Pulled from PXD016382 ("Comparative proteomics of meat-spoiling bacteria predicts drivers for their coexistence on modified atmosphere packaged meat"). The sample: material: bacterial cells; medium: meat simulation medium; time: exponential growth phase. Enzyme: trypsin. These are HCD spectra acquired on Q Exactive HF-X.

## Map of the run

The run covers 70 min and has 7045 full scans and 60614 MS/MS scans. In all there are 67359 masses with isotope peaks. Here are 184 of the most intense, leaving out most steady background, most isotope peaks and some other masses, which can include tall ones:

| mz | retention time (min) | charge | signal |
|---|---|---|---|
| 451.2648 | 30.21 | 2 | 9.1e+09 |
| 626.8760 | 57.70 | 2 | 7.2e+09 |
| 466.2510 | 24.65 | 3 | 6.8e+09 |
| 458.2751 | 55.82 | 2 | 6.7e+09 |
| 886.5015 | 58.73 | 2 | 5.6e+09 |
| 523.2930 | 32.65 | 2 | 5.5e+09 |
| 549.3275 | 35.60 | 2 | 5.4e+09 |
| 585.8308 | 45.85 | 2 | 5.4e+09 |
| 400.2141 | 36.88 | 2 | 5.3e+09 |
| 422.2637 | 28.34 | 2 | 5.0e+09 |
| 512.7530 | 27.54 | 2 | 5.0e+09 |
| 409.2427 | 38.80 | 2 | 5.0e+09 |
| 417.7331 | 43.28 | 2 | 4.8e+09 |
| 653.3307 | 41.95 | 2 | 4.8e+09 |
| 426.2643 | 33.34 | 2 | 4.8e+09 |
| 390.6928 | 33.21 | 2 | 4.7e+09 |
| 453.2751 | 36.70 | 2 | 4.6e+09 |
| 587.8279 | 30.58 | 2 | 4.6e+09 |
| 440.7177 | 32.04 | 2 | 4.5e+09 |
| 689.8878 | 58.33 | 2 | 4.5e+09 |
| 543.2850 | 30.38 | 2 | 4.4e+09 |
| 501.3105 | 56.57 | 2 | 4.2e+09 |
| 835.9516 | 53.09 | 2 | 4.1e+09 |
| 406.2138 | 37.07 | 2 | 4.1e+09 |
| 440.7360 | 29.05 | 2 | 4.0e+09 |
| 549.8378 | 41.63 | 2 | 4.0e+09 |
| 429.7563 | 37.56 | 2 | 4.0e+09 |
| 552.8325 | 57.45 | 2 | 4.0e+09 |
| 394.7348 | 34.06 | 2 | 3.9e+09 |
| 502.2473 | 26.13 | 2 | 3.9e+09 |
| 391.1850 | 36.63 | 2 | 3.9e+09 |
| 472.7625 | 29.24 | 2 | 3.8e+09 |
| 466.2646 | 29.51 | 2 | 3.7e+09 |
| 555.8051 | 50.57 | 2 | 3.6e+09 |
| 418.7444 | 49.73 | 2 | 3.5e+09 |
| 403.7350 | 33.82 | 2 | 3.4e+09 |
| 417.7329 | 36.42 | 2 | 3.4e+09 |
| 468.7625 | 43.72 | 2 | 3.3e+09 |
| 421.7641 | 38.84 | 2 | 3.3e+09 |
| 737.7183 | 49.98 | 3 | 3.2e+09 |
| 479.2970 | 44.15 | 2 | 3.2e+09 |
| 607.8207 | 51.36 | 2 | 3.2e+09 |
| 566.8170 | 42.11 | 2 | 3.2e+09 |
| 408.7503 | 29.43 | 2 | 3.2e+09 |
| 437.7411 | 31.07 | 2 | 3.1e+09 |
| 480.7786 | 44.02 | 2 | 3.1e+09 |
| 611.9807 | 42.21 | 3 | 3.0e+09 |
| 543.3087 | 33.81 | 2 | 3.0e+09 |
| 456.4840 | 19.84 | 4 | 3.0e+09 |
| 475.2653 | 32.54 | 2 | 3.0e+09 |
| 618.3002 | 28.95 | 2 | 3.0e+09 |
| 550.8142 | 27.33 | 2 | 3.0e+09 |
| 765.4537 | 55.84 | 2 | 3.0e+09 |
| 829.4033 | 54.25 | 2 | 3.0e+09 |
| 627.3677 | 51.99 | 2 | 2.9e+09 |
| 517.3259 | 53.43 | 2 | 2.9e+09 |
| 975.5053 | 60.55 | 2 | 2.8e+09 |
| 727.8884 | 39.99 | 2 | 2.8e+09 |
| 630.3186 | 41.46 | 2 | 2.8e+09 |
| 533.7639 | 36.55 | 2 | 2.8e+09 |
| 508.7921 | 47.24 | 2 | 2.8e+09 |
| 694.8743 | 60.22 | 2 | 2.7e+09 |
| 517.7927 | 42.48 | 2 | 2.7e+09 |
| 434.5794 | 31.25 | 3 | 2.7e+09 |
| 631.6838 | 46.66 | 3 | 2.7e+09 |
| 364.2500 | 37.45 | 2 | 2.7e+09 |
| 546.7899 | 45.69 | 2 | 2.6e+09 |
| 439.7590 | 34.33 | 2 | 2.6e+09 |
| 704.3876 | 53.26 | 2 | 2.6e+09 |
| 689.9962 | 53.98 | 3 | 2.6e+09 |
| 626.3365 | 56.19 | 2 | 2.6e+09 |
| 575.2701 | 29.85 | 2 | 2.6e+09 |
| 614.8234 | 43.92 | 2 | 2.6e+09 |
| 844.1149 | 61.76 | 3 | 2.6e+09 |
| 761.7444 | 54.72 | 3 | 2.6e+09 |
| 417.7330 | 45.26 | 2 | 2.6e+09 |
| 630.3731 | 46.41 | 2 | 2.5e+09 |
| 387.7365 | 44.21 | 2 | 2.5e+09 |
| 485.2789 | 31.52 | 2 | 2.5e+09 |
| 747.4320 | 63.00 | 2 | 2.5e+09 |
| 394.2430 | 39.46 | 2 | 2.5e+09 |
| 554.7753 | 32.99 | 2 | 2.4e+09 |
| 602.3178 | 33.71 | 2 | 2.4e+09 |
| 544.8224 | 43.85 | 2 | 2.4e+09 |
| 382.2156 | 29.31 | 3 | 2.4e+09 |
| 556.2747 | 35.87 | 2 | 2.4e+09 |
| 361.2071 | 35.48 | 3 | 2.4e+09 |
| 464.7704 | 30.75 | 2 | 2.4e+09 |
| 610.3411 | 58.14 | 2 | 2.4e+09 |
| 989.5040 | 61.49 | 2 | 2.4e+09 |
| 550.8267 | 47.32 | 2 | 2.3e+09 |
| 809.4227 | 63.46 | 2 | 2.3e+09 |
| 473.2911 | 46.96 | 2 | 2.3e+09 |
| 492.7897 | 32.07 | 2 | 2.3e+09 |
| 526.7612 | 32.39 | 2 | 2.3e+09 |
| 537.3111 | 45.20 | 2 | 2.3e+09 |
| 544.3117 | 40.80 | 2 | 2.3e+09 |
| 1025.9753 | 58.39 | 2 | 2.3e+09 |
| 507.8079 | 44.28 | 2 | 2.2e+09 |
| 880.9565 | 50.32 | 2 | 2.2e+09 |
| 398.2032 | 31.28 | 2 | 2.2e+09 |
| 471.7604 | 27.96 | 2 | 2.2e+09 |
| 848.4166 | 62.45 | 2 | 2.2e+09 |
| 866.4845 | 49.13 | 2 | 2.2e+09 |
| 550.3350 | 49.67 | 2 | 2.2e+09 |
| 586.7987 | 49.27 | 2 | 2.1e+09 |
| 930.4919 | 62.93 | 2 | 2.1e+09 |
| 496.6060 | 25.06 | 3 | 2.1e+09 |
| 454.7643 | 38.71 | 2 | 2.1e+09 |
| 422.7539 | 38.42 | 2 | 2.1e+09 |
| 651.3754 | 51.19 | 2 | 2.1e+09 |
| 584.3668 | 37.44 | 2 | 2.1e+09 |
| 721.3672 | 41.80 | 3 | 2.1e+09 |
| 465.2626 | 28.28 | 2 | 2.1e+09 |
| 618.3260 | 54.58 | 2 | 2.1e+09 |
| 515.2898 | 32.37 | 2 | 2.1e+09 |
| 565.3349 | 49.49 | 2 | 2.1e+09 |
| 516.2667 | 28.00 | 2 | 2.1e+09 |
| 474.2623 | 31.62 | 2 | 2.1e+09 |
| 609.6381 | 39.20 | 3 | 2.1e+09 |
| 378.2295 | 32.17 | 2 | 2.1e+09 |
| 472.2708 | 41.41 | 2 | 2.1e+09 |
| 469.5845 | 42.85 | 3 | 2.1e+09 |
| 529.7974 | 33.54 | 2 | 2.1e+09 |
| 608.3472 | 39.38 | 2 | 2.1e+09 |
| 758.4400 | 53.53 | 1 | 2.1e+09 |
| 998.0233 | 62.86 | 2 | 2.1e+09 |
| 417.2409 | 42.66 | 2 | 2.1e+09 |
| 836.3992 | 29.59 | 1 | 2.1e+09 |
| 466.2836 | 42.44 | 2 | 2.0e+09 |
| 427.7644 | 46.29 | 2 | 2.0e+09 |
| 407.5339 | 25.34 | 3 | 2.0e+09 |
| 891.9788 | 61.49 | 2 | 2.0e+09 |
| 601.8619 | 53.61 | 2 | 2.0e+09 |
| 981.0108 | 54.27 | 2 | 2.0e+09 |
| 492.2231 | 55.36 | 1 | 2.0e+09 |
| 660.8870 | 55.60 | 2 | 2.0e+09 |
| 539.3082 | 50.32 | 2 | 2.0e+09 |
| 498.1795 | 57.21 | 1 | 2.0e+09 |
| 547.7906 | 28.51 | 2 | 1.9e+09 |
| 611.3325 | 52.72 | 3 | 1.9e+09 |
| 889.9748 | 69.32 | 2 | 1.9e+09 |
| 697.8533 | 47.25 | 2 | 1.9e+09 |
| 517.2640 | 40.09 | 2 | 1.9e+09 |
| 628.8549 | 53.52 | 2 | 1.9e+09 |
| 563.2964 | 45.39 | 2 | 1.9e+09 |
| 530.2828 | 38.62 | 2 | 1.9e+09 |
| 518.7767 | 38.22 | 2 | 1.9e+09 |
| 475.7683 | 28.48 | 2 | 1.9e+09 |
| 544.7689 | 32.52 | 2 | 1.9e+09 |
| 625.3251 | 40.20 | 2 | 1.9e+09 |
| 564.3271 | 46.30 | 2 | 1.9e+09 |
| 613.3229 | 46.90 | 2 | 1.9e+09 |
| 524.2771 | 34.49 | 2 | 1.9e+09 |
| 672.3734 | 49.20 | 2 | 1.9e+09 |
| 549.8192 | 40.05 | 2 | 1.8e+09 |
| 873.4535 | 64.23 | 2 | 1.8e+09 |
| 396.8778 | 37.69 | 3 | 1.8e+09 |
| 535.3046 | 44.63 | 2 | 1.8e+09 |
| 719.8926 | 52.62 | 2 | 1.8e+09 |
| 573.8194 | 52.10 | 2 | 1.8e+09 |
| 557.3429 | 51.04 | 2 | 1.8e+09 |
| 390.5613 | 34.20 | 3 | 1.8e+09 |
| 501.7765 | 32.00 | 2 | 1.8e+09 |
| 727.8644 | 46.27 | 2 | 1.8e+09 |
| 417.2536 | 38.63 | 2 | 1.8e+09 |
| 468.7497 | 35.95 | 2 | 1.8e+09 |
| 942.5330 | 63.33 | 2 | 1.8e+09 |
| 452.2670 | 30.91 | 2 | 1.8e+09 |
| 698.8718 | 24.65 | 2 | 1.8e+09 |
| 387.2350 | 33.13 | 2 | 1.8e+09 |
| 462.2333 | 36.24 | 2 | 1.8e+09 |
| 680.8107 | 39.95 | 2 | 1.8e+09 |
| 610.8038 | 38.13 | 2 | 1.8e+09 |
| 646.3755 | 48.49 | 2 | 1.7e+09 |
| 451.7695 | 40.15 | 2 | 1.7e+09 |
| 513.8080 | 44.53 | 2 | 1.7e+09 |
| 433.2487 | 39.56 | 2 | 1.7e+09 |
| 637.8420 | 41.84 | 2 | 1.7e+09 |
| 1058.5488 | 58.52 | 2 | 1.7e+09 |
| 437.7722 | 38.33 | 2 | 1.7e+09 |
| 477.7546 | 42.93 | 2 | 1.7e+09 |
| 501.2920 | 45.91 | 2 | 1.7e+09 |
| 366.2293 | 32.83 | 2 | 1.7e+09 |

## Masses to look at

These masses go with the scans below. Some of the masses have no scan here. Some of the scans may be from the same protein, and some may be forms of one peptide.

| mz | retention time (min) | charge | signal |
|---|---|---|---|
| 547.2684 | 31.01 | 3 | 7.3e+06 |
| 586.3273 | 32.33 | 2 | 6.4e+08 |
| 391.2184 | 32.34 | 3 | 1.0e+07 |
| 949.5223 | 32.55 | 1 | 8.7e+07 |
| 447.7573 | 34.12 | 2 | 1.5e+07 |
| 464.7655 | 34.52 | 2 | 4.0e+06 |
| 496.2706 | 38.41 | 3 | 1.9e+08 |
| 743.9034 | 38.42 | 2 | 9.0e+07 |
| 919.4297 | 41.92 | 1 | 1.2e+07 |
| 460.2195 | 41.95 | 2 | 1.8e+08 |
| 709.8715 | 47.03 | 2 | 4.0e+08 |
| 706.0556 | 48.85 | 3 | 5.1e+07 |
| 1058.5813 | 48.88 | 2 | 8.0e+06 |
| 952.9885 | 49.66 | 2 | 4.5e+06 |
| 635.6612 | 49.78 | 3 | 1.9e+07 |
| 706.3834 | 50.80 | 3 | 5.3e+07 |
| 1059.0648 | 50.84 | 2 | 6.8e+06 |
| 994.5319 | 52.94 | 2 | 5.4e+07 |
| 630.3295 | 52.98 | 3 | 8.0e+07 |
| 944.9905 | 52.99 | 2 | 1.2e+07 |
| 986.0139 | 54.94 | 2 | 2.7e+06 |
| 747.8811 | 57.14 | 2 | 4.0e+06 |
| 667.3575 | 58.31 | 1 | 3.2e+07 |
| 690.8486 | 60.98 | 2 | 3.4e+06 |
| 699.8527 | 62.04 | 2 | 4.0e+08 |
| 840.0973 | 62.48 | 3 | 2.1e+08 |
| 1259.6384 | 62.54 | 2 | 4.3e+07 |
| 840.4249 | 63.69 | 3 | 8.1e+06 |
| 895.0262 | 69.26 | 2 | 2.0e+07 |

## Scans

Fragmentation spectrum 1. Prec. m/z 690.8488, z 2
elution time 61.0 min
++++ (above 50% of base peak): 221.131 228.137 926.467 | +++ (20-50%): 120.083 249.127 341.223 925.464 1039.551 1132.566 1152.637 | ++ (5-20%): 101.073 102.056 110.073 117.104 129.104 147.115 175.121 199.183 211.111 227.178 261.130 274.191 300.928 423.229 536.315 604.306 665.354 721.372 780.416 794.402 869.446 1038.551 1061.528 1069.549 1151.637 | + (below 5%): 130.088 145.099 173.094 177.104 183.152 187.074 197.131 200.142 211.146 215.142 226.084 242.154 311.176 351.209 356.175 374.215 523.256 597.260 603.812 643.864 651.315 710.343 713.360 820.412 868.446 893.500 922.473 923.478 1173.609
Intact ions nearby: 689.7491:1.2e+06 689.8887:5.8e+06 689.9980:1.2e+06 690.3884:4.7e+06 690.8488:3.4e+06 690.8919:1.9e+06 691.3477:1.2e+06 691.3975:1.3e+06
Best hit: TFAD[-18.0106]GLEELFEK
Match confidence: strong
From: Phosphoglucomutase (C122C_0454, A0ABP2B375)
Identified fragments:
- imm(E), 102.056
- imm(F), 120.083
- y1-H2O, 129.104
- y1-NH3, 130.088
- y1, 147.115
- a2, 221.131
- int(AD[-18.0106]G), 226.084
- b2, 249.127
- y3, 423.229
- y4, 536.315
- y5, 665.354
- y6, 794.402
- y9, 1061.528
- y10, 1132.566

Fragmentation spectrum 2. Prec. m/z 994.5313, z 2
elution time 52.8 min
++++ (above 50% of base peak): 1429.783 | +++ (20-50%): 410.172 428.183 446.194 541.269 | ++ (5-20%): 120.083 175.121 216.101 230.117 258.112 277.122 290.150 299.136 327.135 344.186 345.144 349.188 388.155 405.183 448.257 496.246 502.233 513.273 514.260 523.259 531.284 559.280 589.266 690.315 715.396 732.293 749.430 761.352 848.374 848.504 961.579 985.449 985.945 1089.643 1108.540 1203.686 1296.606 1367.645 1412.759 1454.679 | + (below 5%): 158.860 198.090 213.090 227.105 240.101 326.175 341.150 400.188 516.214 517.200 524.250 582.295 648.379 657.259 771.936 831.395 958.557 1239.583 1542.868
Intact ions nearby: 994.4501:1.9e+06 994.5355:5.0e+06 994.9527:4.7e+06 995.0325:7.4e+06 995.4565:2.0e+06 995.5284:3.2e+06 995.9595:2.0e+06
Best hit: ETNTLPENGAIVTSIVSSR
Match confidence: very strong
From: Phosphoglucomutase (C122C_0454, A0ABP2B375)
Identified fragments:
- y1, 175.121
- int(TN-H2O), 198.090
- b2-H2O, 213.090
- int(TN), 216.101
- int(PE), 227.105
- b3-H2O, 327.135
- int(PEN), 341.150
- b3, 345.144
- y3, 349.188
- b4-H2O, 428.183
- b4, 446.194
- y4, 448.257
- a5, 531.284
- b5-H2O, 541.269
- b5, 559.280
- int(PENGAI), 582.295
- y6, 648.379
- y14 2+, 715.396
- y7, 749.430
- y15 2+, 771.936
- y9, 961.579
- y11, 1089.643
- y12, 1203.686
- y14-NH3, 1412.759
- y14, 1429.783
- y15, 1542.868
Apparently also in the isolation window: QEFESAGMIFSATSPDDR, 2+, precursor 994.45. Ions: b2 258.112, y2 290.150, b3 405.183, y4 502.233, y5 589.266, y6 690.315, y7 761.352, y10 1108.540, y11 1239.583, y12 1296.606, y13 1367.645, y14 1454.679

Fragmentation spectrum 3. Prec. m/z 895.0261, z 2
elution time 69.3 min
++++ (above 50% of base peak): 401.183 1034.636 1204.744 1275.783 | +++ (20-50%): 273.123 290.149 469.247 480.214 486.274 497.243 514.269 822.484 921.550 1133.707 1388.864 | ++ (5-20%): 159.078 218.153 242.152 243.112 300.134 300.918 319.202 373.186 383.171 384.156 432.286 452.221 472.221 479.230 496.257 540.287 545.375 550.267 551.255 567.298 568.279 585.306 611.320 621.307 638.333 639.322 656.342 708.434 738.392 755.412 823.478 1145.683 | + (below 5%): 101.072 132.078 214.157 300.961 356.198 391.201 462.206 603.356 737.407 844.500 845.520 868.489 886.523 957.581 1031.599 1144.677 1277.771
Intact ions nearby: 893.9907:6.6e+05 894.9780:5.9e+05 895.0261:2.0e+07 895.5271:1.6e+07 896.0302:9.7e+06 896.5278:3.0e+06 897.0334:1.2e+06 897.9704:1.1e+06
Best hit: TGNQIAAVLVNYLLTAK
Match confidence: very strong
From: Phosphoglucomutase (C122C_0454, A0ABP2B375)
Identified fragments:
- imm(Q), 101.072
- b2, 159.078
- int(QI-CO), 214.157
- y2, 218.153
- int(QI), 242.152
- int(NQ), 243.112
- b3, 273.123
- int(GNQ), 300.134
- y3, 319.202
- int(NQI), 356.198
- a4, 373.186
- b4-H2O, 383.171
- b4-NH3, 384.156
- int(NYL), 391.201
- b4, 401.183
- y4, 432.286
- a5, 486.274
- b5-H2O, 496.257
- b5-NH3, 497.243
- b5, 514.269
- y5, 545.375
- b6-H2O, 567.298
- b6-NH3, 568.279
- b6, 585.306
- b7-H2O, 638.333
- b7-NH3, 639.322
- b7, 656.342
- y6, 708.434
- b8-H2O, 737.407
- b8-NH3, 738.392
- b8, 755.412
- y7, 822.484
- y16 2+, 844.500
- b9, 868.489
- y8, 921.550
- y9, 1034.636
- y10, 1133.707
- y11, 1204.744
- y12, 1275.783
- y13, 1388.864

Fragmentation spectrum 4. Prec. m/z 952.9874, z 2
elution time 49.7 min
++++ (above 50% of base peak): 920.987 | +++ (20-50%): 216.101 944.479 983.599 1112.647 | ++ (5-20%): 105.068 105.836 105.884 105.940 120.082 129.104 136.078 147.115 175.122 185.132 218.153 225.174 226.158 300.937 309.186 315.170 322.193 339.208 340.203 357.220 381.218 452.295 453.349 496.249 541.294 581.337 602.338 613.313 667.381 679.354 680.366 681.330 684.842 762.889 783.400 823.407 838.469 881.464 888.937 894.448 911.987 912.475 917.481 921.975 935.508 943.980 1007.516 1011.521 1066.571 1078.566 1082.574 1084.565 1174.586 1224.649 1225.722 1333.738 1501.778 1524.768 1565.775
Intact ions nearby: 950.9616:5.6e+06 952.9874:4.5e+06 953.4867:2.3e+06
Best hit: KPNPEDAAALAM[+15.9949]AIDYAK
Match confidence: very strong
From: Phosphoglucomutase (C122C_0454, A0ABP2B375)
Identified fragments:
- y1-H2O, 129.104
- imm(Y), 136.078
- y1, 147.115
- y2, 218.153
- b2, 226.158
- b3-H2O, 322.193
- b3, 340.203
- y3, 381.218
- y4, 496.249
- b12 2+, 613.313
- y6, 680.366
- b6, 681.330
- b15 2+, 762.889
- y15 2+, 783.400
- b8, 823.407
- y17 2+, 888.937
- b9, 894.448
- precursor-CH4SO 2+, 920.987
- precursor-H2O 2+, 943.980
- precursor-NH3 2+, 944.479
- y9, 1011.521
- b11, 1078.566
- y10, 1082.574
- y12, 1224.649
- y15-CH4SO, 1501.778
- b15, 1524.768
- y15, 1565.775

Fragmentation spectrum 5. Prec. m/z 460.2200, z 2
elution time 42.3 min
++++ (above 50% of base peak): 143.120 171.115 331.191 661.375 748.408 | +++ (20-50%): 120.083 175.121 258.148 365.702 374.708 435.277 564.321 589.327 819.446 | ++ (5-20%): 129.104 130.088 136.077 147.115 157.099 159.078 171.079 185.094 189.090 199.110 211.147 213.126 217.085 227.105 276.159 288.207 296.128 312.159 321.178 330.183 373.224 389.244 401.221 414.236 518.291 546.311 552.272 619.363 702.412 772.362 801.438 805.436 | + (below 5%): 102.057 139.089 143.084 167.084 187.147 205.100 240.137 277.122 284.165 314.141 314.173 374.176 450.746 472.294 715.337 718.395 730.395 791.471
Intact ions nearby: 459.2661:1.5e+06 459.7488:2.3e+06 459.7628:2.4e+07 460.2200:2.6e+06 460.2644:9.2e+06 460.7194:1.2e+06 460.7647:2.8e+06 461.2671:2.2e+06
Best hit: FGYFEEK
Match confidence: strong
From: Phosphoglucomutase (C122C_0454, A0ABP2B375)
Identified fragments:
- imm(E), 102.057
- imm(F), 120.083
- y1-H2O, 129.104
- y1-NH3, 130.088
- imm(Y), 136.077
- y1, 147.115
- b2, 205.100
- y2-H2O, 258.148
- y2, 276.159
- y4, 552.272
- y5, 715.337
- y6, 772.362
Apparently also in the isolation window: LGEFVPTR, 2+, precursor 459.77. Ions: b2 171.115, y1 175.121, y3 373.224, y4 472.294, y5 619.363, y6 748.408, y7 805.436

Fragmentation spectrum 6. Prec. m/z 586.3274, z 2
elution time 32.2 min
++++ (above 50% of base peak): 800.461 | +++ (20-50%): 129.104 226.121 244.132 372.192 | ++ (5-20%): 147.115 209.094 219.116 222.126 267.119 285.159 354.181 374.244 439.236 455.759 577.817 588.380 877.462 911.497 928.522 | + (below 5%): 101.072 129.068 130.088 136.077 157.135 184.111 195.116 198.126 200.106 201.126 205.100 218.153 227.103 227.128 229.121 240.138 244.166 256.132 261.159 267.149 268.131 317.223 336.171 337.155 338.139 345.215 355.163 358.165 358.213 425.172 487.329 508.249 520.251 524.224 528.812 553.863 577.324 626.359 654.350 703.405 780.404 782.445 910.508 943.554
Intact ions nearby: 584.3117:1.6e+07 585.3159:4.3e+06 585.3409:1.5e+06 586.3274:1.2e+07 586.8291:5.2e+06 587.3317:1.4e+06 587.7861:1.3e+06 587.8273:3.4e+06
Best hit: DKQPDTIGGLK
Match confidence: very strong
From: Phosphoglucomutase (C122C_0454, A0ABP2B375)
Identified fragments:
- imm(Q), 101.072
- y1-H2O, 129.104
- y1-NH3, 130.088
- y1, 147.115
- b2-H2O, 226.121
- b2-NH3, 227.103
- b2, 244.132
- y5 2+, 244.166
- y3, 317.223
- b3-H2O, 354.181
- b3-NH3, 355.163
- b3, 372.192
- y4, 374.244
- y9-H2O 2+, 455.759
- y5, 487.329
- y10 2+, 528.812
- precursor-H2O 2+, 577.324
- precursor-NH3 2+, 577.817
- y6, 588.380
- y7, 703.405
- b7-H2O, 780.404
- y8-H2O, 782.445
- y8, 800.461
- y9-H2O, 910.508
- y9-NH3, 911.497
- y9, 928.522

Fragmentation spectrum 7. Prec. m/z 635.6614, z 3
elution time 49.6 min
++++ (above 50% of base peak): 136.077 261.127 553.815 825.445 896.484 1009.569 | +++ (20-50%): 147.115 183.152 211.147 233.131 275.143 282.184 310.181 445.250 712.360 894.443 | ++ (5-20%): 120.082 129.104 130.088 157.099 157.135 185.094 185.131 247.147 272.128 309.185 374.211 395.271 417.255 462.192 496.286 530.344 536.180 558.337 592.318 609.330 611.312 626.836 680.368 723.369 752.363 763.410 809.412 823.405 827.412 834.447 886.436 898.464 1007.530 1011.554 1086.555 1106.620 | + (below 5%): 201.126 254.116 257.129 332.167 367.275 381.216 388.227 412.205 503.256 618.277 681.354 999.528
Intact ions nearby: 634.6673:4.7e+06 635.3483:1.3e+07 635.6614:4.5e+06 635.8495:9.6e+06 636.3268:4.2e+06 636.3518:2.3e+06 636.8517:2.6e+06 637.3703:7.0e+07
Same neutral mass as scan 4, at another charge and at about the same time. The peaks in common include that scan's b8, b9, y1, y3 and y6.
Best hit: KPNPEDAAALAM[+15.9949]AIDYAK
Match confidence: very strong
From: Phosphoglucomutase (C122C_0454, A0ABP2B375)
Identified fragments:
- y1-H2O, 129.104
- y1-NH3, 130.088
- imm(Y), 136.077
- y1, 147.115
- y2-NH3, 201.126
- b5-NH3 2+, 275.143
- b6-H2O 2+, 332.167
- y3, 381.216
- b8 2+, 412.205
- y5, 609.330
- y6, 680.368
- b7, 752.363
- y7-CH4SO, 763.410
- b8, 823.405
- y7, 827.412
- y8-CH4SO, 834.447
- b9, 894.443
- b10, 1007.530

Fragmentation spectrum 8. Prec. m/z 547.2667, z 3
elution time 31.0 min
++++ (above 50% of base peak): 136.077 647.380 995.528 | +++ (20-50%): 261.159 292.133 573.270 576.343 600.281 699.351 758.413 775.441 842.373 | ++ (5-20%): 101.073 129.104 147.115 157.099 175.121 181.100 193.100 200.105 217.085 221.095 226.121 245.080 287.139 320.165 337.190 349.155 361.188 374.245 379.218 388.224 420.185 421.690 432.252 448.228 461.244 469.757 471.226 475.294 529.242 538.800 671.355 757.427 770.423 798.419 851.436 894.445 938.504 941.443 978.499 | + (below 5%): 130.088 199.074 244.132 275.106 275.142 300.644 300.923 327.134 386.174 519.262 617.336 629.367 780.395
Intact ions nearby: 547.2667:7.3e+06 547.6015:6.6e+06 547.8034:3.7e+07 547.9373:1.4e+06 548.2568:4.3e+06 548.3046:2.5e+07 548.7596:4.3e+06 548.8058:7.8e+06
Best hit: REGADAVVATD[-18.0106]PDADR
Match confidence: weak
Competing matches: REGADAVVAT[-18.0106]DPDADR (weak)
Same sequence; the site is what is uncertain.
From: Phosphoglucomutase (C122C_0454, A0ABP2B375)
Identified fragments (first sequence):
- y1, 175.121
- y3 2+, 181.100
- y5 2+, 287.139
- b6-NH3 2+, 292.133
- b6 2+, 300.644
- y6-NH3 2+, 327.134
- y3, 361.188
- y7 2+, 386.174
- y8 2+, 421.690
- y9 2+, 471.226
- b5, 529.242
- y5, 573.270
- b6, 600.281
- a7, 671.355
- b7, 699.351
- a8, 770.423
- b8, 798.419
- y8, 842.373
- y9, 941.443

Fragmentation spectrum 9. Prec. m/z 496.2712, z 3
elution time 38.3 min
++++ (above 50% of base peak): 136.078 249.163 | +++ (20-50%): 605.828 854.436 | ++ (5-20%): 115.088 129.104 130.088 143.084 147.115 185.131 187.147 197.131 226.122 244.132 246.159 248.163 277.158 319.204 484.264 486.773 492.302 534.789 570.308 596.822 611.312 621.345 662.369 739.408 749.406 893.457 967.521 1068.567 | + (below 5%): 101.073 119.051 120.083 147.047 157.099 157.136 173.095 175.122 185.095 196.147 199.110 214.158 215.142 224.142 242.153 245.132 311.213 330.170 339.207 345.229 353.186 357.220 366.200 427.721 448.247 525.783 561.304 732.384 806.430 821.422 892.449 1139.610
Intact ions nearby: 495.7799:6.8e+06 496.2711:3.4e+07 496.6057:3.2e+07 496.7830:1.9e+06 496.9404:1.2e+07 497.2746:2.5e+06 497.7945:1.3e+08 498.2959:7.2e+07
Best hit: YIAATIDKYEATK
Match confidence: very strong
From: Phosphoglucomutase (C122C_0454, A0ABP2B375)
Identified fragments:
- int(AA-CO), 115.088
- y1-H2O, 129.104
- y1-NH3, 130.088
- imm(Y), 136.078
- int(AA), 143.084
- y1, 147.115
- int(IA-CO), 157.136
- int(AT), 173.095
- int(IA), 185.131
- int(TI-CO), 187.147
- int(TI-H2O), 197.131
- int(TI), 215.142
- int(DK), 244.132
- y2, 248.163
- a2, 249.163
- b2, 277.158
- y3, 319.204
- int(TID), 330.170
- int(IDK), 357.220
- y7 2+, 427.721
- y4, 448.247
- y8 2+, 484.264
- y9-H2O 2+, 525.783
- y9 2+, 534.789
- y10-H2O 2+, 561.304
- y10 2+, 570.308
- y11-H2O 2+, 596.822
- y11 2+, 605.828
- y5, 611.312
- y12 2+, 662.369
- y6, 739.408
- y7, 854.436
- y8, 967.521
- y9, 1068.567
- y10, 1139.610
Apparently also in the isolation window: QLQEFVAR, 2+, precursor 495.78. Ions: y1 175.122, b2 242.153, y2 246.159, y3 345.229, y4 492.302, y5 621.345, y6 749.406

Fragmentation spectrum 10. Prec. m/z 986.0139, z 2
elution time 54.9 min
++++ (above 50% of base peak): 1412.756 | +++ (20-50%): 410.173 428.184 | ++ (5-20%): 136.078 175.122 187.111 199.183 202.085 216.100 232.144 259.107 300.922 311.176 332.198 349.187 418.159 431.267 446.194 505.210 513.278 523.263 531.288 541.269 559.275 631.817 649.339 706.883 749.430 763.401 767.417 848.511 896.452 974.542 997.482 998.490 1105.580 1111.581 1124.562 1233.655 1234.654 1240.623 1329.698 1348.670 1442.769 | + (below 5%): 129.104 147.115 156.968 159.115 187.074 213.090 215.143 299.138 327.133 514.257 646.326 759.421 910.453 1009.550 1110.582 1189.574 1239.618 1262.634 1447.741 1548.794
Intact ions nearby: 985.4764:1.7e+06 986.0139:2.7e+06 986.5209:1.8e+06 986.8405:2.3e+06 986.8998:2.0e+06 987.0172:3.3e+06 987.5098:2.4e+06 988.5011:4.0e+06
Best hit: ETNTLPEN[-17.0265]GAIVTSIVSSR
Match confidence: very weak
From: Phosphoglucomutase (C122C_0454, A0ABP2B375), if the peptide is right
Identified fragments:
- y1, 175.122
- b2-H2O, 213.090
- b3-H2O, 327.133
- y3, 349.187
- b4-H2O, 428.184
- b4, 446.194
- a5, 531.288
- b5-H2O, 541.269
- b5, 559.275
- y14 2+, 706.883
- y7, 749.430
- y14, 1412.756

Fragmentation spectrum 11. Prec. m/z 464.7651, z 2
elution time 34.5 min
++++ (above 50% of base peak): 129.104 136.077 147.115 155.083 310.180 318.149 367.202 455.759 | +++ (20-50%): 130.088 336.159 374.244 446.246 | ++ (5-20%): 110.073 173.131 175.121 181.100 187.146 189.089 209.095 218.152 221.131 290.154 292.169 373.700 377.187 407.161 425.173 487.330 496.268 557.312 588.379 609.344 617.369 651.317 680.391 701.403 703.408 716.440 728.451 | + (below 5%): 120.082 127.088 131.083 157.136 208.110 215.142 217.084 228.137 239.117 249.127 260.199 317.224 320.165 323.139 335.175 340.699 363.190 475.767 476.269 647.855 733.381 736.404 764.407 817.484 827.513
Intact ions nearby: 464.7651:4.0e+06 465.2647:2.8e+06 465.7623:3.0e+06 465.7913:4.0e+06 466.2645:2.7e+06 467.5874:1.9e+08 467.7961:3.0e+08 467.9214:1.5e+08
Compared with scan 6, the neutral mass is about 243.12 Da lighter. The peaks in common include that scan's y1, y3, y4, y5, y6 and y7.
Best hit: QPDTIGGLK
Match confidence: very strong
From: Phosphoglucomutase (C122C_0454, A0ABP2B375)
Identified fragments:
- y1-H2O, 129.104
- y1-NH3, 130.088
- y1, 147.115
- b2-H2O, 208.110
- b2-NH3, 209.095
- int(IGG), 228.137
- y2, 260.199
- y3, 317.224
- b3-H2O, 323.139
- y4, 374.244
- b4-NH3, 425.173
- precursor-H2O 2+, 455.759
- y5, 487.330
- y6, 588.379
- b7-H2O, 651.317
- y7, 703.408
- b8-H2O, 764.407

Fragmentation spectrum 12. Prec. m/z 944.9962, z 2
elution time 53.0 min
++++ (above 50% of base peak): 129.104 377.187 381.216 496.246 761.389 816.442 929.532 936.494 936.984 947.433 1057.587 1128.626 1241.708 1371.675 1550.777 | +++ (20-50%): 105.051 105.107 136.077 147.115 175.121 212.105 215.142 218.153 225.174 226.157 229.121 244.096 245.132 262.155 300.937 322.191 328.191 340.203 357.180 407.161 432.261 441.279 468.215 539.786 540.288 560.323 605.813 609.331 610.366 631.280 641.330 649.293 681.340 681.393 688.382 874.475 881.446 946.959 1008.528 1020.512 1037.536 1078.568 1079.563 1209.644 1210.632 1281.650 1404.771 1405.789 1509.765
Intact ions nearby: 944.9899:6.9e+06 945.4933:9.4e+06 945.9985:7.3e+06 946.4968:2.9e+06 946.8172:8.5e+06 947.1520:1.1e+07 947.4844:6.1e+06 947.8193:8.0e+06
Compared with scan 4, the neutral mass is about 15.98 Da lighter. The peaks in common include scan 4's b2, b3, b11, y1, y2, y3 and y4.
Best hit: KPNPEDAAALAMAIDYAK
Match confidence: strong
Competing matches: PKNPEDAAALAMAIDYAK (very weak)
The peaks leave doubt about the order of one residue pair.
From: Phosphoglucomutase (C122C_0454, A0ABP2B375)
Identified fragments (first sequence):
- y1-H2O, 129.104
- imm(Y), 136.077
- y1, 147.115
- y2, 218.153
- b2, 226.157
- b3-H2O, 322.191
- b3, 340.203
- y3, 381.216
- y4, 496.246
- b11 2+, 539.786
- y5, 609.331
- b11, 1078.568
Apparently also in the isolation window: QIDQYLAQLQQQGISR, 2+, precursor 945.01. Ions: y1 175.121, y2 262.155, b3 357.180, y4 432.261, y5 560.323, y6 688.382, b6 761.389, y7 816.442, y8 929.532, y9 1057.587, y10 1128.626, y11 1241.708, y12 1404.771

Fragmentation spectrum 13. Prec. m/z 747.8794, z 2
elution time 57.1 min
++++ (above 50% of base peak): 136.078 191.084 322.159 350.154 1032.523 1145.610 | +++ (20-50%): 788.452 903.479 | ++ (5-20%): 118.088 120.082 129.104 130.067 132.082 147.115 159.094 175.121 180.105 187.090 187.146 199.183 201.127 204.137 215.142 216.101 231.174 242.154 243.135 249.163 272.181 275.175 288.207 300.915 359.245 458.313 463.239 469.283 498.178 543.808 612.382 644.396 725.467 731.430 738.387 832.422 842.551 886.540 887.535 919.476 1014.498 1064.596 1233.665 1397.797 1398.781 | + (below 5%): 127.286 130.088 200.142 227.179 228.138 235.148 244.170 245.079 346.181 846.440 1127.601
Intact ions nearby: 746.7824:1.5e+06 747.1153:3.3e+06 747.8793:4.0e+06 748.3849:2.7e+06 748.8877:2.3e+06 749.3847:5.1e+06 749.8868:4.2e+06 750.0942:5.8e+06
Best hit: YWLEDGSWVAIR
Match confidence: very strong
From: Phosphoglucomutase (C122C_0454, A0ABP2B375)
Identified fragments:
- imm(Y), 136.078
- imm(W), 159.094
- y1, 175.121
- int(LE-CO), 215.142
- int(LE), 243.135
- int(ED), 245.079
- y2, 288.207
- a2, 322.159
- b2, 350.154
- y3, 359.245
- y4, 458.313
- b3, 463.239
- y5, 644.396
- y6, 731.430
- y7, 788.452
- y8, 903.479
- y9, 1032.523
- y10-H2O, 1127.601
- y10, 1145.610

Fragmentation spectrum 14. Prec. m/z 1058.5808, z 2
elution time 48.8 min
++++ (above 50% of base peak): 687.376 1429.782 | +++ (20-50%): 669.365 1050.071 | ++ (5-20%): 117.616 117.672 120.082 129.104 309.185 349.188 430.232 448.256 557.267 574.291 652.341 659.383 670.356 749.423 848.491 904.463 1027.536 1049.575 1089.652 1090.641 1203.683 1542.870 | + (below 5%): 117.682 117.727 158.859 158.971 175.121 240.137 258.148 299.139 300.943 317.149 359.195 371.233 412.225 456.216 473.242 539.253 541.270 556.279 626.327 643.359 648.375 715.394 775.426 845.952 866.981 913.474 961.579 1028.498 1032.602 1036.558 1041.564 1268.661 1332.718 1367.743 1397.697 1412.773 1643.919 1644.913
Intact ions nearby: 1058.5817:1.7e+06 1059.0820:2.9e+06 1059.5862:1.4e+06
Compared with scan 2, this peptide measures about 128.10 Da heavier. Shared peaks include that scan's y4, y6, y7, y9, y12, y14, y14 2+ and y15. Shifted by that mass: scan 2's b3 to 473.242 (b4 here), b4 to 574.291 (b5 here), b5 to 687.376 (b6 here).
Best hit: KETNTLPENGAIVTSIVSSR
Match confidence: very strong
From: Phosphoglucomutase (C122C_0454, A0ABP2B375)
Identified fragments:
- y1, 175.121
- b2-H2O, 240.137
- b2, 258.148
- int(TNT-H2O), 299.139
- int(TNT), 317.149
- y3, 349.188
- b3, 359.195
- int(TNTL), 430.232
- y4, 448.256
- b4-NH3, 456.216
- b4, 473.242
- b5-H2O, 556.279
- b5-NH3, 557.267
- b5, 574.291
- b12-NH3 2+, 626.327
- y6, 648.375
- a6, 659.383
- b6-H2O, 669.365
- b6-NH3, 670.356
- b6, 687.376
- y14 2+, 715.394
- y7, 749.423
- y8, 848.491
- b8, 913.474
- y9, 961.579
- precursor-H2O 2+, 1049.575
- precursor-NH3 2+, 1050.071
- y12, 1203.683
- b12, 1268.661
- y13, 1332.718
- b13, 1367.743
- y14, 1429.782
- y15, 1542.870
- y16, 1643.919
- y16 isotope, 1644.913

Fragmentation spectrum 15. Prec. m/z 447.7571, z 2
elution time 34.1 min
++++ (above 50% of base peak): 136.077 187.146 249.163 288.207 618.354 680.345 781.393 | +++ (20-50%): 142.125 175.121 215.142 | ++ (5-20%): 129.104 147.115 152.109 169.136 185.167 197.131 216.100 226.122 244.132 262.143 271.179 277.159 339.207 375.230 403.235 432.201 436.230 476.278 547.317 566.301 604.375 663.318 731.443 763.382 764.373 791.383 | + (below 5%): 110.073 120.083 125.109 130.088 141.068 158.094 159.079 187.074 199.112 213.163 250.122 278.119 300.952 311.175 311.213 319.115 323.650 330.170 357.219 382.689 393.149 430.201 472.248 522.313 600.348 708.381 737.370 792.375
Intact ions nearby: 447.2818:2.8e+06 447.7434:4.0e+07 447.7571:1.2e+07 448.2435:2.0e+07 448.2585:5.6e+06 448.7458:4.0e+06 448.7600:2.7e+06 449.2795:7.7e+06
Compared with scan 9, this peptide measures about 592.29 Da lighter. Shared peaks include scan 9's b2 and y1. Moved by the same mass: scan 9's y7 to 262.143 (y2 here), y8 to 375.230 (y3 here), y9 to 476.278 (y4 here), y10 to 547.317 (y5 here).
Best hit: YIAATIDK
Match confidence: very strong
From: Phosphoglucomutase (C122C_0454, A0ABP2B375)
Identified fragments:
- y1-H2O, 129.104
- y1-NH3, 130.088
- imm(Y), 136.077
- y1, 147.115
- y2-H2O, 244.132
- a2, 249.163
- y2, 262.143
- b2, 277.159
- int(TID), 330.170
- y3-H2O, 357.219
- y3, 375.230
- y4, 476.278
- y5, 547.317
- y6-H2O, 600.348
- y6, 618.354
- y7, 731.443

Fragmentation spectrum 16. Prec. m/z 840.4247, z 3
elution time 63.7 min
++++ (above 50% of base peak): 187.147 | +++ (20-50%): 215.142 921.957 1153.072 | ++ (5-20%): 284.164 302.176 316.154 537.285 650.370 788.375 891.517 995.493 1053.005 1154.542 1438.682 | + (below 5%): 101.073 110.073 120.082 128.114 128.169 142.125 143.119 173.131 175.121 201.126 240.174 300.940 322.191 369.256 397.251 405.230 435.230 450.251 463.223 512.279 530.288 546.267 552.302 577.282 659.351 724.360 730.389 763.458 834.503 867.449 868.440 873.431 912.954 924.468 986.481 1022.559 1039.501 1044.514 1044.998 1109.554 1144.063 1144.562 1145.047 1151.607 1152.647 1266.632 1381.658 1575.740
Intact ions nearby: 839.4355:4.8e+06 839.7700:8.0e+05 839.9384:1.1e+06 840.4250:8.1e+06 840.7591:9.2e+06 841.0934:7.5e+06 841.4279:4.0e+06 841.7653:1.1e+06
Best hit: TISLDFPGIHGN[+0.9840]DEMGAIISQFR
Match confidence: very strong
From: Phosphoglucomutase (C122C_0454, A0ABP2B375)
Identified fragments:
- imm(Q), 101.073
- imm(H), 110.073
- imm(F), 120.082
- int(IS-CO), 173.131
- y1, 175.121
- a2, 187.147
- int(IS), 201.126
- b2, 215.142
- b3-H2O, 284.164
- b3, 302.176
- int(SLD), 316.154
- y2, 322.191
- b4-H2O, 397.251
- int(PGIH), 405.230
- y3, 450.251
- int(SLDF), 463.223
- b5-H2O, 512.279
- b5, 530.288
- y4, 537.285
- int(PGIHGN[+0.9840]), 577.282
- y5, 650.370
- b6-H2O, 659.351
- y6, 763.458
- y14 2+, 788.375
- y16 2+, 873.431
- y8, 891.517
- y17-H2O 2+, 912.954
- y17 2+, 921.957
- y18-H2O 2+, 986.481
- y18 2+, 995.493
- y9, 1022.559
- y19 2+, 1053.005
- y20 2+, 1109.554
- y21-H2O 2+, 1144.063
- y21-H2O 2+ isotope, 1144.562
- y10, 1151.607
- y21 2+, 1153.072
- y11, 1266.632
- y12, 1381.658
- y13, 1438.682
- y14, 1575.740

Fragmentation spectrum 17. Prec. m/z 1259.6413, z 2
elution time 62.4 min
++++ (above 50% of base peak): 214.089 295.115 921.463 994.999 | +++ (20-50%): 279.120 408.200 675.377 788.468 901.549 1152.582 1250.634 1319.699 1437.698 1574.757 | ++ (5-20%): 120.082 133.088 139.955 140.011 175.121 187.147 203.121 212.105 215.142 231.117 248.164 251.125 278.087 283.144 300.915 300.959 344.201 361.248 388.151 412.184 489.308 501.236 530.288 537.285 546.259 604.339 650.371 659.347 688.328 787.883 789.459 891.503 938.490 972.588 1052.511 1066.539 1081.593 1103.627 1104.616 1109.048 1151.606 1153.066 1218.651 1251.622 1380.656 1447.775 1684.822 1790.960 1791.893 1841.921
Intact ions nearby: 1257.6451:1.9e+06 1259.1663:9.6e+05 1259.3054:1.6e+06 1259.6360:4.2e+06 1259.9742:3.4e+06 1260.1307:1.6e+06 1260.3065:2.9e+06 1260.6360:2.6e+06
Against scan 16, this peptide measures about 0.98 Da lighter. Shared peaks include that scan's b2, b5, y1, y4, y5 and y10. Moved by the same mass, divided by the ion's charge: that scan's y13 to 1437.698, y14 to 1574.757, y14 2+ to 787.883, y17 2+ to 921.463, y18 2+ to 994.999.
Best hit: TISLDFPGIHGNDEMGAIISQFR
Match confidence: very strong
From: Phosphoglucomutase (C122C_0454, A0ABP2B375)
Identified fragments:
- imm(F), 120.082
- y1, 175.121
- a2, 187.147
- b2, 215.142
- b5, 530.288
- y4, 537.285
- y5, 650.371
- b6-H2O, 659.347
- y14 2+, 787.883
- y17 2+, 921.463
- y18 2+, 994.999
- y19 2+, 1052.511
- y20 2+, 1109.048
- y10, 1151.606
- y21 2+, 1152.582
- precursor-H2O 2+, 1250.634
- y13, 1437.698
- y14, 1574.757
- y17, 1841.921

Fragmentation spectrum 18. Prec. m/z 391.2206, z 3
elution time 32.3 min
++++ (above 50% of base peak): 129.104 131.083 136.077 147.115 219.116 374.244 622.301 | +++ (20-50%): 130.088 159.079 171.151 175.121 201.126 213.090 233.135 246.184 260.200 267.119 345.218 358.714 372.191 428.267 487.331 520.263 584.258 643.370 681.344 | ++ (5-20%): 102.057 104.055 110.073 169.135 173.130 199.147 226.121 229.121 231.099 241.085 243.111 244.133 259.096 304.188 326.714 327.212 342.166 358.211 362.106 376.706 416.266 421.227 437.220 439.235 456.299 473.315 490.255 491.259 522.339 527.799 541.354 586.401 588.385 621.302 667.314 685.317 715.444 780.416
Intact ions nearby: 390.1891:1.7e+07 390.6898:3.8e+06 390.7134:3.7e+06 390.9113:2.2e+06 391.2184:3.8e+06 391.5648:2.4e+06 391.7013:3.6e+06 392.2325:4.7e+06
The same neutral mass as scan 6, in a different charge state and at about the same time. Shared peaks include that scan's b2, b3, y1, y4, y5 and y6.
Best hit: DKQPDTIGGLK
Match confidence: very strong
From: Phosphoglucomutase (C122C_0454, A0ABP2B375)
Identified fragments:
- y1-H2O, 129.104
- y1-NH3, 130.088
- y1, 147.115
- b2-H2O, 226.121
- b2, 244.133
- y2, 260.200
- b3, 372.191
- y4, 374.244
- y5, 487.331
- y6, 588.385
- b6-H2O, 667.314
- b6, 685.317
Apparently also in the isolation window: VEEVELKPTK, 3+, precursor 391.23. Ions: b2 229.121, y3 345.218, y4 473.315, y5 586.401, y6 715.444

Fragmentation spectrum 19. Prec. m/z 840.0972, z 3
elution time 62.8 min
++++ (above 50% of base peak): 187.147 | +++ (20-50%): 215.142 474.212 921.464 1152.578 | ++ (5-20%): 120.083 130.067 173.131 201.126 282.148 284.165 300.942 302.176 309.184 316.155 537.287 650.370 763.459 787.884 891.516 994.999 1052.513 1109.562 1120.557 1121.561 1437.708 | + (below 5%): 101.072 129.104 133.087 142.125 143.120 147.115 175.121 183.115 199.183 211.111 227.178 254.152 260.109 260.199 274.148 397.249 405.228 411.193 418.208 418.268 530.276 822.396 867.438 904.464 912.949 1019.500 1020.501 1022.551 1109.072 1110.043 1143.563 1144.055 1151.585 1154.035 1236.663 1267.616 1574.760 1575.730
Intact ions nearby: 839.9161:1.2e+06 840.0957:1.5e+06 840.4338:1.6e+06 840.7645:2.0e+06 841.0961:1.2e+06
The same neutral mass as scan 17, at another charge and at about the same time. Recurring here: that scan's y5, y13, y14, y14 2+, y17 2+, y18 2+, y19 2+ and y21 2+.
Best hit: TISLDFPGIHGNDEMGAIISQFR
Match confidence: very strong
From: Phosphoglucomutase (C122C_0454, A0ABP2B375)
Identified fragments:
- imm(Q), 101.072
- imm(F), 120.083
- int(IS-CO), 173.131
- y1, 175.121
- int(IS-H2O), 183.115
- a2, 187.147
- int(II-CO), 199.183
- int(IS), 201.126
- b2, 215.142
- int(II), 227.178
- int(MGA), 260.109
- b3-H2O, 284.165
- b3, 302.176
- int(SLD), 316.155
- b4-H2O, 397.249
- int(PGIH), 405.228
- y4, 537.287
- y5, 650.370
- y6, 763.459
- y14 2+, 787.884
- y8, 891.516
- y17-NH3 2+, 912.949
- y17 2+, 921.464
- y18 2+, 994.999
- y9, 1022.551
- y19 2+, 1052.513
- y21-H2O 2+, 1143.563
- y21-NH3 2+, 1144.055
- y21 2+, 1152.578
- y13, 1437.708
- y14, 1574.760

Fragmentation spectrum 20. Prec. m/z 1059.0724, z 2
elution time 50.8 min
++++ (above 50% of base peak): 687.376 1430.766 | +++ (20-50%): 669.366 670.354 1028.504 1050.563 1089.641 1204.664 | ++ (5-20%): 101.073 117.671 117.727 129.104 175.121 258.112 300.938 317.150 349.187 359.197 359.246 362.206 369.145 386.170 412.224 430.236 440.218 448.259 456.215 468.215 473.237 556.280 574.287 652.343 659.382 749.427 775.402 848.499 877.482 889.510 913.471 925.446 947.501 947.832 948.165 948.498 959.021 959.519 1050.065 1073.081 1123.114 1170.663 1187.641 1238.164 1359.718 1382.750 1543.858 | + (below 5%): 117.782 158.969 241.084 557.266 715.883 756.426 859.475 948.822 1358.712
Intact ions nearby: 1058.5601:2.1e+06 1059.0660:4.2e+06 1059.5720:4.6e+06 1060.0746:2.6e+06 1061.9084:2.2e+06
Compared with scan 14, this peptide measures about 0.98 Da heavier. The peaks in common include scan 14's b5, b6, b8, y1, y3, y4, y7 and y8. Moved by the same mass, divided by the ion's charge: scan 14's y12 to 1204.664, y14 to 1430.766, y14 2+ to 715.883, y15 to 1543.858.
Best hit: KETNTLPEN[+0.9840]GAIVTSIVSSR
Match confidence: very strong
From: Phosphoglucomutase (C122C_0454, A0ABP2B375)
Identified fragments:
- y1, 175.121
- int(TNT), 317.150
- y3, 349.187
- b3, 359.197
- y4-H2O, 430.236
- y4, 448.259
- b4-NH3, 456.215
- b4, 473.237
- b5-H2O, 556.280
- b5-NH3, 557.266
- b5, 574.287
- a6, 659.382
- b6-H2O, 669.366
- b6-NH3, 670.354
- b6, 687.376
- y14 2+, 715.883
- y7, 749.427
- y8, 848.499
- b8, 913.471
- b9, 1028.504
- precursor-H2O 2+, 1050.065
- precursor-NH3 2+, 1050.563
- y11, 1089.641
- y12-NH3, 1187.641
- y12, 1204.664
- y14, 1430.766
- y15, 1543.858

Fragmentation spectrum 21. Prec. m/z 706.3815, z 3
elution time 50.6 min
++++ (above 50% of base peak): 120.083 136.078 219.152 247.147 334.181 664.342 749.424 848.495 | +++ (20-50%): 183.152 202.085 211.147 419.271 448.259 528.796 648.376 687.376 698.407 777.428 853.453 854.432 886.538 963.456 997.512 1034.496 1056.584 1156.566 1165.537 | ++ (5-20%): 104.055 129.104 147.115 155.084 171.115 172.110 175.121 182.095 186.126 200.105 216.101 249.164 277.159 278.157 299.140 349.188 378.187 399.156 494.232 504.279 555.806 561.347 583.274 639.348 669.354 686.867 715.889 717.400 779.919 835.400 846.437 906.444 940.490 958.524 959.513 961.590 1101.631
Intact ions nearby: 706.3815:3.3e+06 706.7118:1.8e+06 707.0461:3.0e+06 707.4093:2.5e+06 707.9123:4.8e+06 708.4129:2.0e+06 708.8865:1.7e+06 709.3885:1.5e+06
The same neutral mass as scan 20, in a different charge state and at about the same time. The peaks in common include that scan's b6, y1, y3, y4, y7, y8 and y14 2+.
Best hit: KETNTLPEN[+0.9840]GAIVTSIVSSR
Match confidence: strong
From: Phosphoglucomutase (C122C_0454, A0ABP2B375)
Identified fragments:
- y1, 175.121
- y3, 349.188
- y4, 448.259
- y5, 561.347
- y6, 648.376
- b6, 687.376
- y14 2+, 715.889
- y7, 749.424
- y8, 848.495
- y9, 961.590
- b11, 1156.566

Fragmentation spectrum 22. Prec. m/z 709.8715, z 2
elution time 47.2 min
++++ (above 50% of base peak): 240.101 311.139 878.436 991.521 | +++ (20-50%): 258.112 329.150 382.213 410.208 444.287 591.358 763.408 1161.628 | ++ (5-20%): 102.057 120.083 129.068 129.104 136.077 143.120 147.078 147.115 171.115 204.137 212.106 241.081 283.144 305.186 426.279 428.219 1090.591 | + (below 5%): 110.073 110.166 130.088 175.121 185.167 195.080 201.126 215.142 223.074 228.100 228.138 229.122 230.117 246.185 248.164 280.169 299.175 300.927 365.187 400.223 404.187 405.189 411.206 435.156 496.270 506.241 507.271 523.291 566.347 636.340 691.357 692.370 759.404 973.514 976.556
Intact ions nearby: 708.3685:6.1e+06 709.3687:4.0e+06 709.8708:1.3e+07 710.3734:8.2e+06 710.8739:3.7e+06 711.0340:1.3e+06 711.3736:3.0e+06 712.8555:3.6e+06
Best hit: EQAVIDGDFPTVK
Match confidence: very strong
From: Phosphoglucomutase (C122C_0454, A0ABP2B375)
Identified fragments:
- a1, 102.057
- imm(F), 120.083
- y1-H2O, 129.104
- y1-NH3, 130.088
- int(AV-CO), 143.120
- y1, 147.115
- int(AV), 171.115
- int(TV), 201.126
- int(ID), 229.122
- a2, 230.117
- b2-H2O, 240.101
- y2, 246.185
- b2, 258.112
- int(QAV), 299.175
- b3-H2O, 311.139
- b3, 329.150
- a4, 400.223
- b4-H2O, 410.208
- y4-H2O, 426.279
- b4, 428.219
- int(DGDF), 435.156
- y4, 444.287
- b5-H2O, 523.291
- y5, 591.358
- y12-H2O 2+, 636.340
- y7, 763.408
- y8, 878.436
- y9-H2O, 973.514
- y9, 991.521
- y10, 1090.591
- y11, 1161.628

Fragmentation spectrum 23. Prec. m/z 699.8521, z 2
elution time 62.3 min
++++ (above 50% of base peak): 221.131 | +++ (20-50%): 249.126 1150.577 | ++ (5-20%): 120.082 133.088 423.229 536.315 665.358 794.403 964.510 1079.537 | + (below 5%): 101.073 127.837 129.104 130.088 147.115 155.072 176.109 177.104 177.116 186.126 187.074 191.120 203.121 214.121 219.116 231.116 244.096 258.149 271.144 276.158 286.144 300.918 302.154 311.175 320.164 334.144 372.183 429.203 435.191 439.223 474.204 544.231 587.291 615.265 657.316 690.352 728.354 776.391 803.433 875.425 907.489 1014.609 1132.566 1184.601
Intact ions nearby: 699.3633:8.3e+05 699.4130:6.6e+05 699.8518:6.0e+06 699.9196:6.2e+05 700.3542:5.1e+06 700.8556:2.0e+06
Relative to scan 1, the neutral mass is about 18.01 Da heavier. Shared peaks include that scan's b2, y1, y3, y4, y5 and y6. Shifted by that mass: scan 1's y9 to 1079.537, y10 to 1150.577.
Best hit: TFADGLEELFEK
Match confidence: very strong
From: Phosphoglucomutase (C122C_0454, A0ABP2B375)
Identified fragments:
- imm(F), 120.082
- y1-H2O, 129.104
- y1-NH3, 130.088
- y1, 147.115
- int(AD), 187.074
- int(FA-CO), 191.120
- int(FA), 219.116
- a2, 221.131
- b2-H2O, 231.116
- int(ADG), 244.096
- b2, 249.126
- y2-H2O, 258.149
- y2, 276.158
- int(DGL), 286.144
- b3-H2O, 302.154
- b3, 320.164
- int(FAD), 334.144
- int(LEE), 372.183
- y3, 423.229
- int(GLEE), 429.203
- b4, 435.191
- b5-H2O, 474.204
- y4, 536.315
- b6-H2O, 587.291
- y5, 665.358
- y6-H2O, 776.391
- y6, 794.403
- y7, 907.489
- y8, 964.510
- y9, 1079.537
- y10-H2O, 1132.566
- y10, 1150.577

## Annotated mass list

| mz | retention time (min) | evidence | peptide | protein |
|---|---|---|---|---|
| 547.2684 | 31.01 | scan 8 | REGADAVVATD[-18.0106]PDADR (site uncertain) | Phosphoglucomutase (A0ABP2B375) |
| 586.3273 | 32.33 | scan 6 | DKQPDTIGGLK | Phosphoglucomutase (A0ABP2B375) |
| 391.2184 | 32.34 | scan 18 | DKQPDTIGGLK | Phosphoglucomutase (A0ABP2B375) |
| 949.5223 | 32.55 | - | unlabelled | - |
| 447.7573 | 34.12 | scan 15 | YIAATIDK | Phosphoglucomutase (A0ABP2B375) |
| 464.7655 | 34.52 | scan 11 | QPDTIGGLK | Phosphoglucomutase (A0ABP2B375) |
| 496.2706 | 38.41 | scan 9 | YIAATIDKYEATK | Phosphoglucomutase (A0ABP2B375) |
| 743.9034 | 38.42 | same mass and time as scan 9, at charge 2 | YIAATIDKYEATK | Phosphoglucomutase (A0ABP2B375) |
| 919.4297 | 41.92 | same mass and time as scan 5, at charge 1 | FGYFEEK | Phosphoglucomutase (A0ABP2B375) |
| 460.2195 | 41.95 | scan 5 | FGYFEEK | Phosphoglucomutase (A0ABP2B375) |
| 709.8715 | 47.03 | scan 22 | EQAVIDGDFPTVK | Phosphoglucomutase (A0ABP2B375) |
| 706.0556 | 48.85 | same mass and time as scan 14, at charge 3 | KETNTLPENGAIVTSIVSSR | Phosphoglucomutase (A0ABP2B375) |
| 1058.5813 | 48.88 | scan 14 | KETNTLPENGAIVTSIVSSR | Phosphoglucomutase (A0ABP2B375) |
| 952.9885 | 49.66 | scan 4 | KPNPEDAAALAM[+15.9949]AIDYAK | Phosphoglucomutase (A0ABP2B375) |
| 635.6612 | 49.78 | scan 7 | KPNPEDAAALAM[+15.9949]AIDYAK | Phosphoglucomutase (A0ABP2B375) |
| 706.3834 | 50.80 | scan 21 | KETNTLPEN[+0.9840]GAIVTSIVSSR | Phosphoglucomutase (A0ABP2B375) |
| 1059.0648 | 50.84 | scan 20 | KETNTLPEN[+0.9840]GAIVTSIVSSR | Phosphoglucomutase (A0ABP2B375) |
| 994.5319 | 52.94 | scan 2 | ETNTLPENGAIVTSIVSSR | Phosphoglucomutase (A0ABP2B375) |
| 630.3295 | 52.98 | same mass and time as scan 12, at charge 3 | KPNPEDAAALAMAIDYAK | Phosphoglucomutase (A0ABP2B375) |
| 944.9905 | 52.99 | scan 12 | KPNPEDAAALAMAIDYAK | Phosphoglucomutase (A0ABP2B375) |
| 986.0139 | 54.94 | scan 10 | ETNTLPEN[-17.0265]GAIVTSIVSSR (only a guess) | Phosphoglucomutase (A0ABP2B375), if the peptide is right |
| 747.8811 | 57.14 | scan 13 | YWLEDGSWVAIR | Phosphoglucomutase (A0ABP2B375) |
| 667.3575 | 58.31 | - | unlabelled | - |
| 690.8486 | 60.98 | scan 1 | TFAD[-18.0106]GLEELFEK | Phosphoglucomutase (A0ABP2B375) |
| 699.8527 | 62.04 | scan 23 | TFADGLEELFEK | Phosphoglucomutase (A0ABP2B375) |
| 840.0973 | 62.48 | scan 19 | TISLDFPGIHGNDEMGAIISQFR | Phosphoglucomutase (A0ABP2B375) |
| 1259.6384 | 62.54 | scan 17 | TISLDFPGIHGNDEMGAIISQFR | Phosphoglucomutase (A0ABP2B375) |
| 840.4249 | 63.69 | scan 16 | TISLDFPGIHGN[+0.9840]DEMGAIISQFR | Phosphoglucomutase (A0ABP2B375) |
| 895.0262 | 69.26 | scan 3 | TGNQIAAVLVNYLLTAK | Phosphoglucomutase (A0ABP2B375) |

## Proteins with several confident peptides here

- Scans 1, 2, 3, 4, 5, 6, 7, 8, 9, 11, 12, 13, 14, 15, 16, 17, 18, 19, 20, 21, 22 and 23: 14 peptides of Phosphoglucomutase (C122C_0454, A0ABP2B375). These scans cover residues 256-302, 318-354, 376-388, 433-485 and 517-528 of its 566 residues. Scan 10 may belong here too.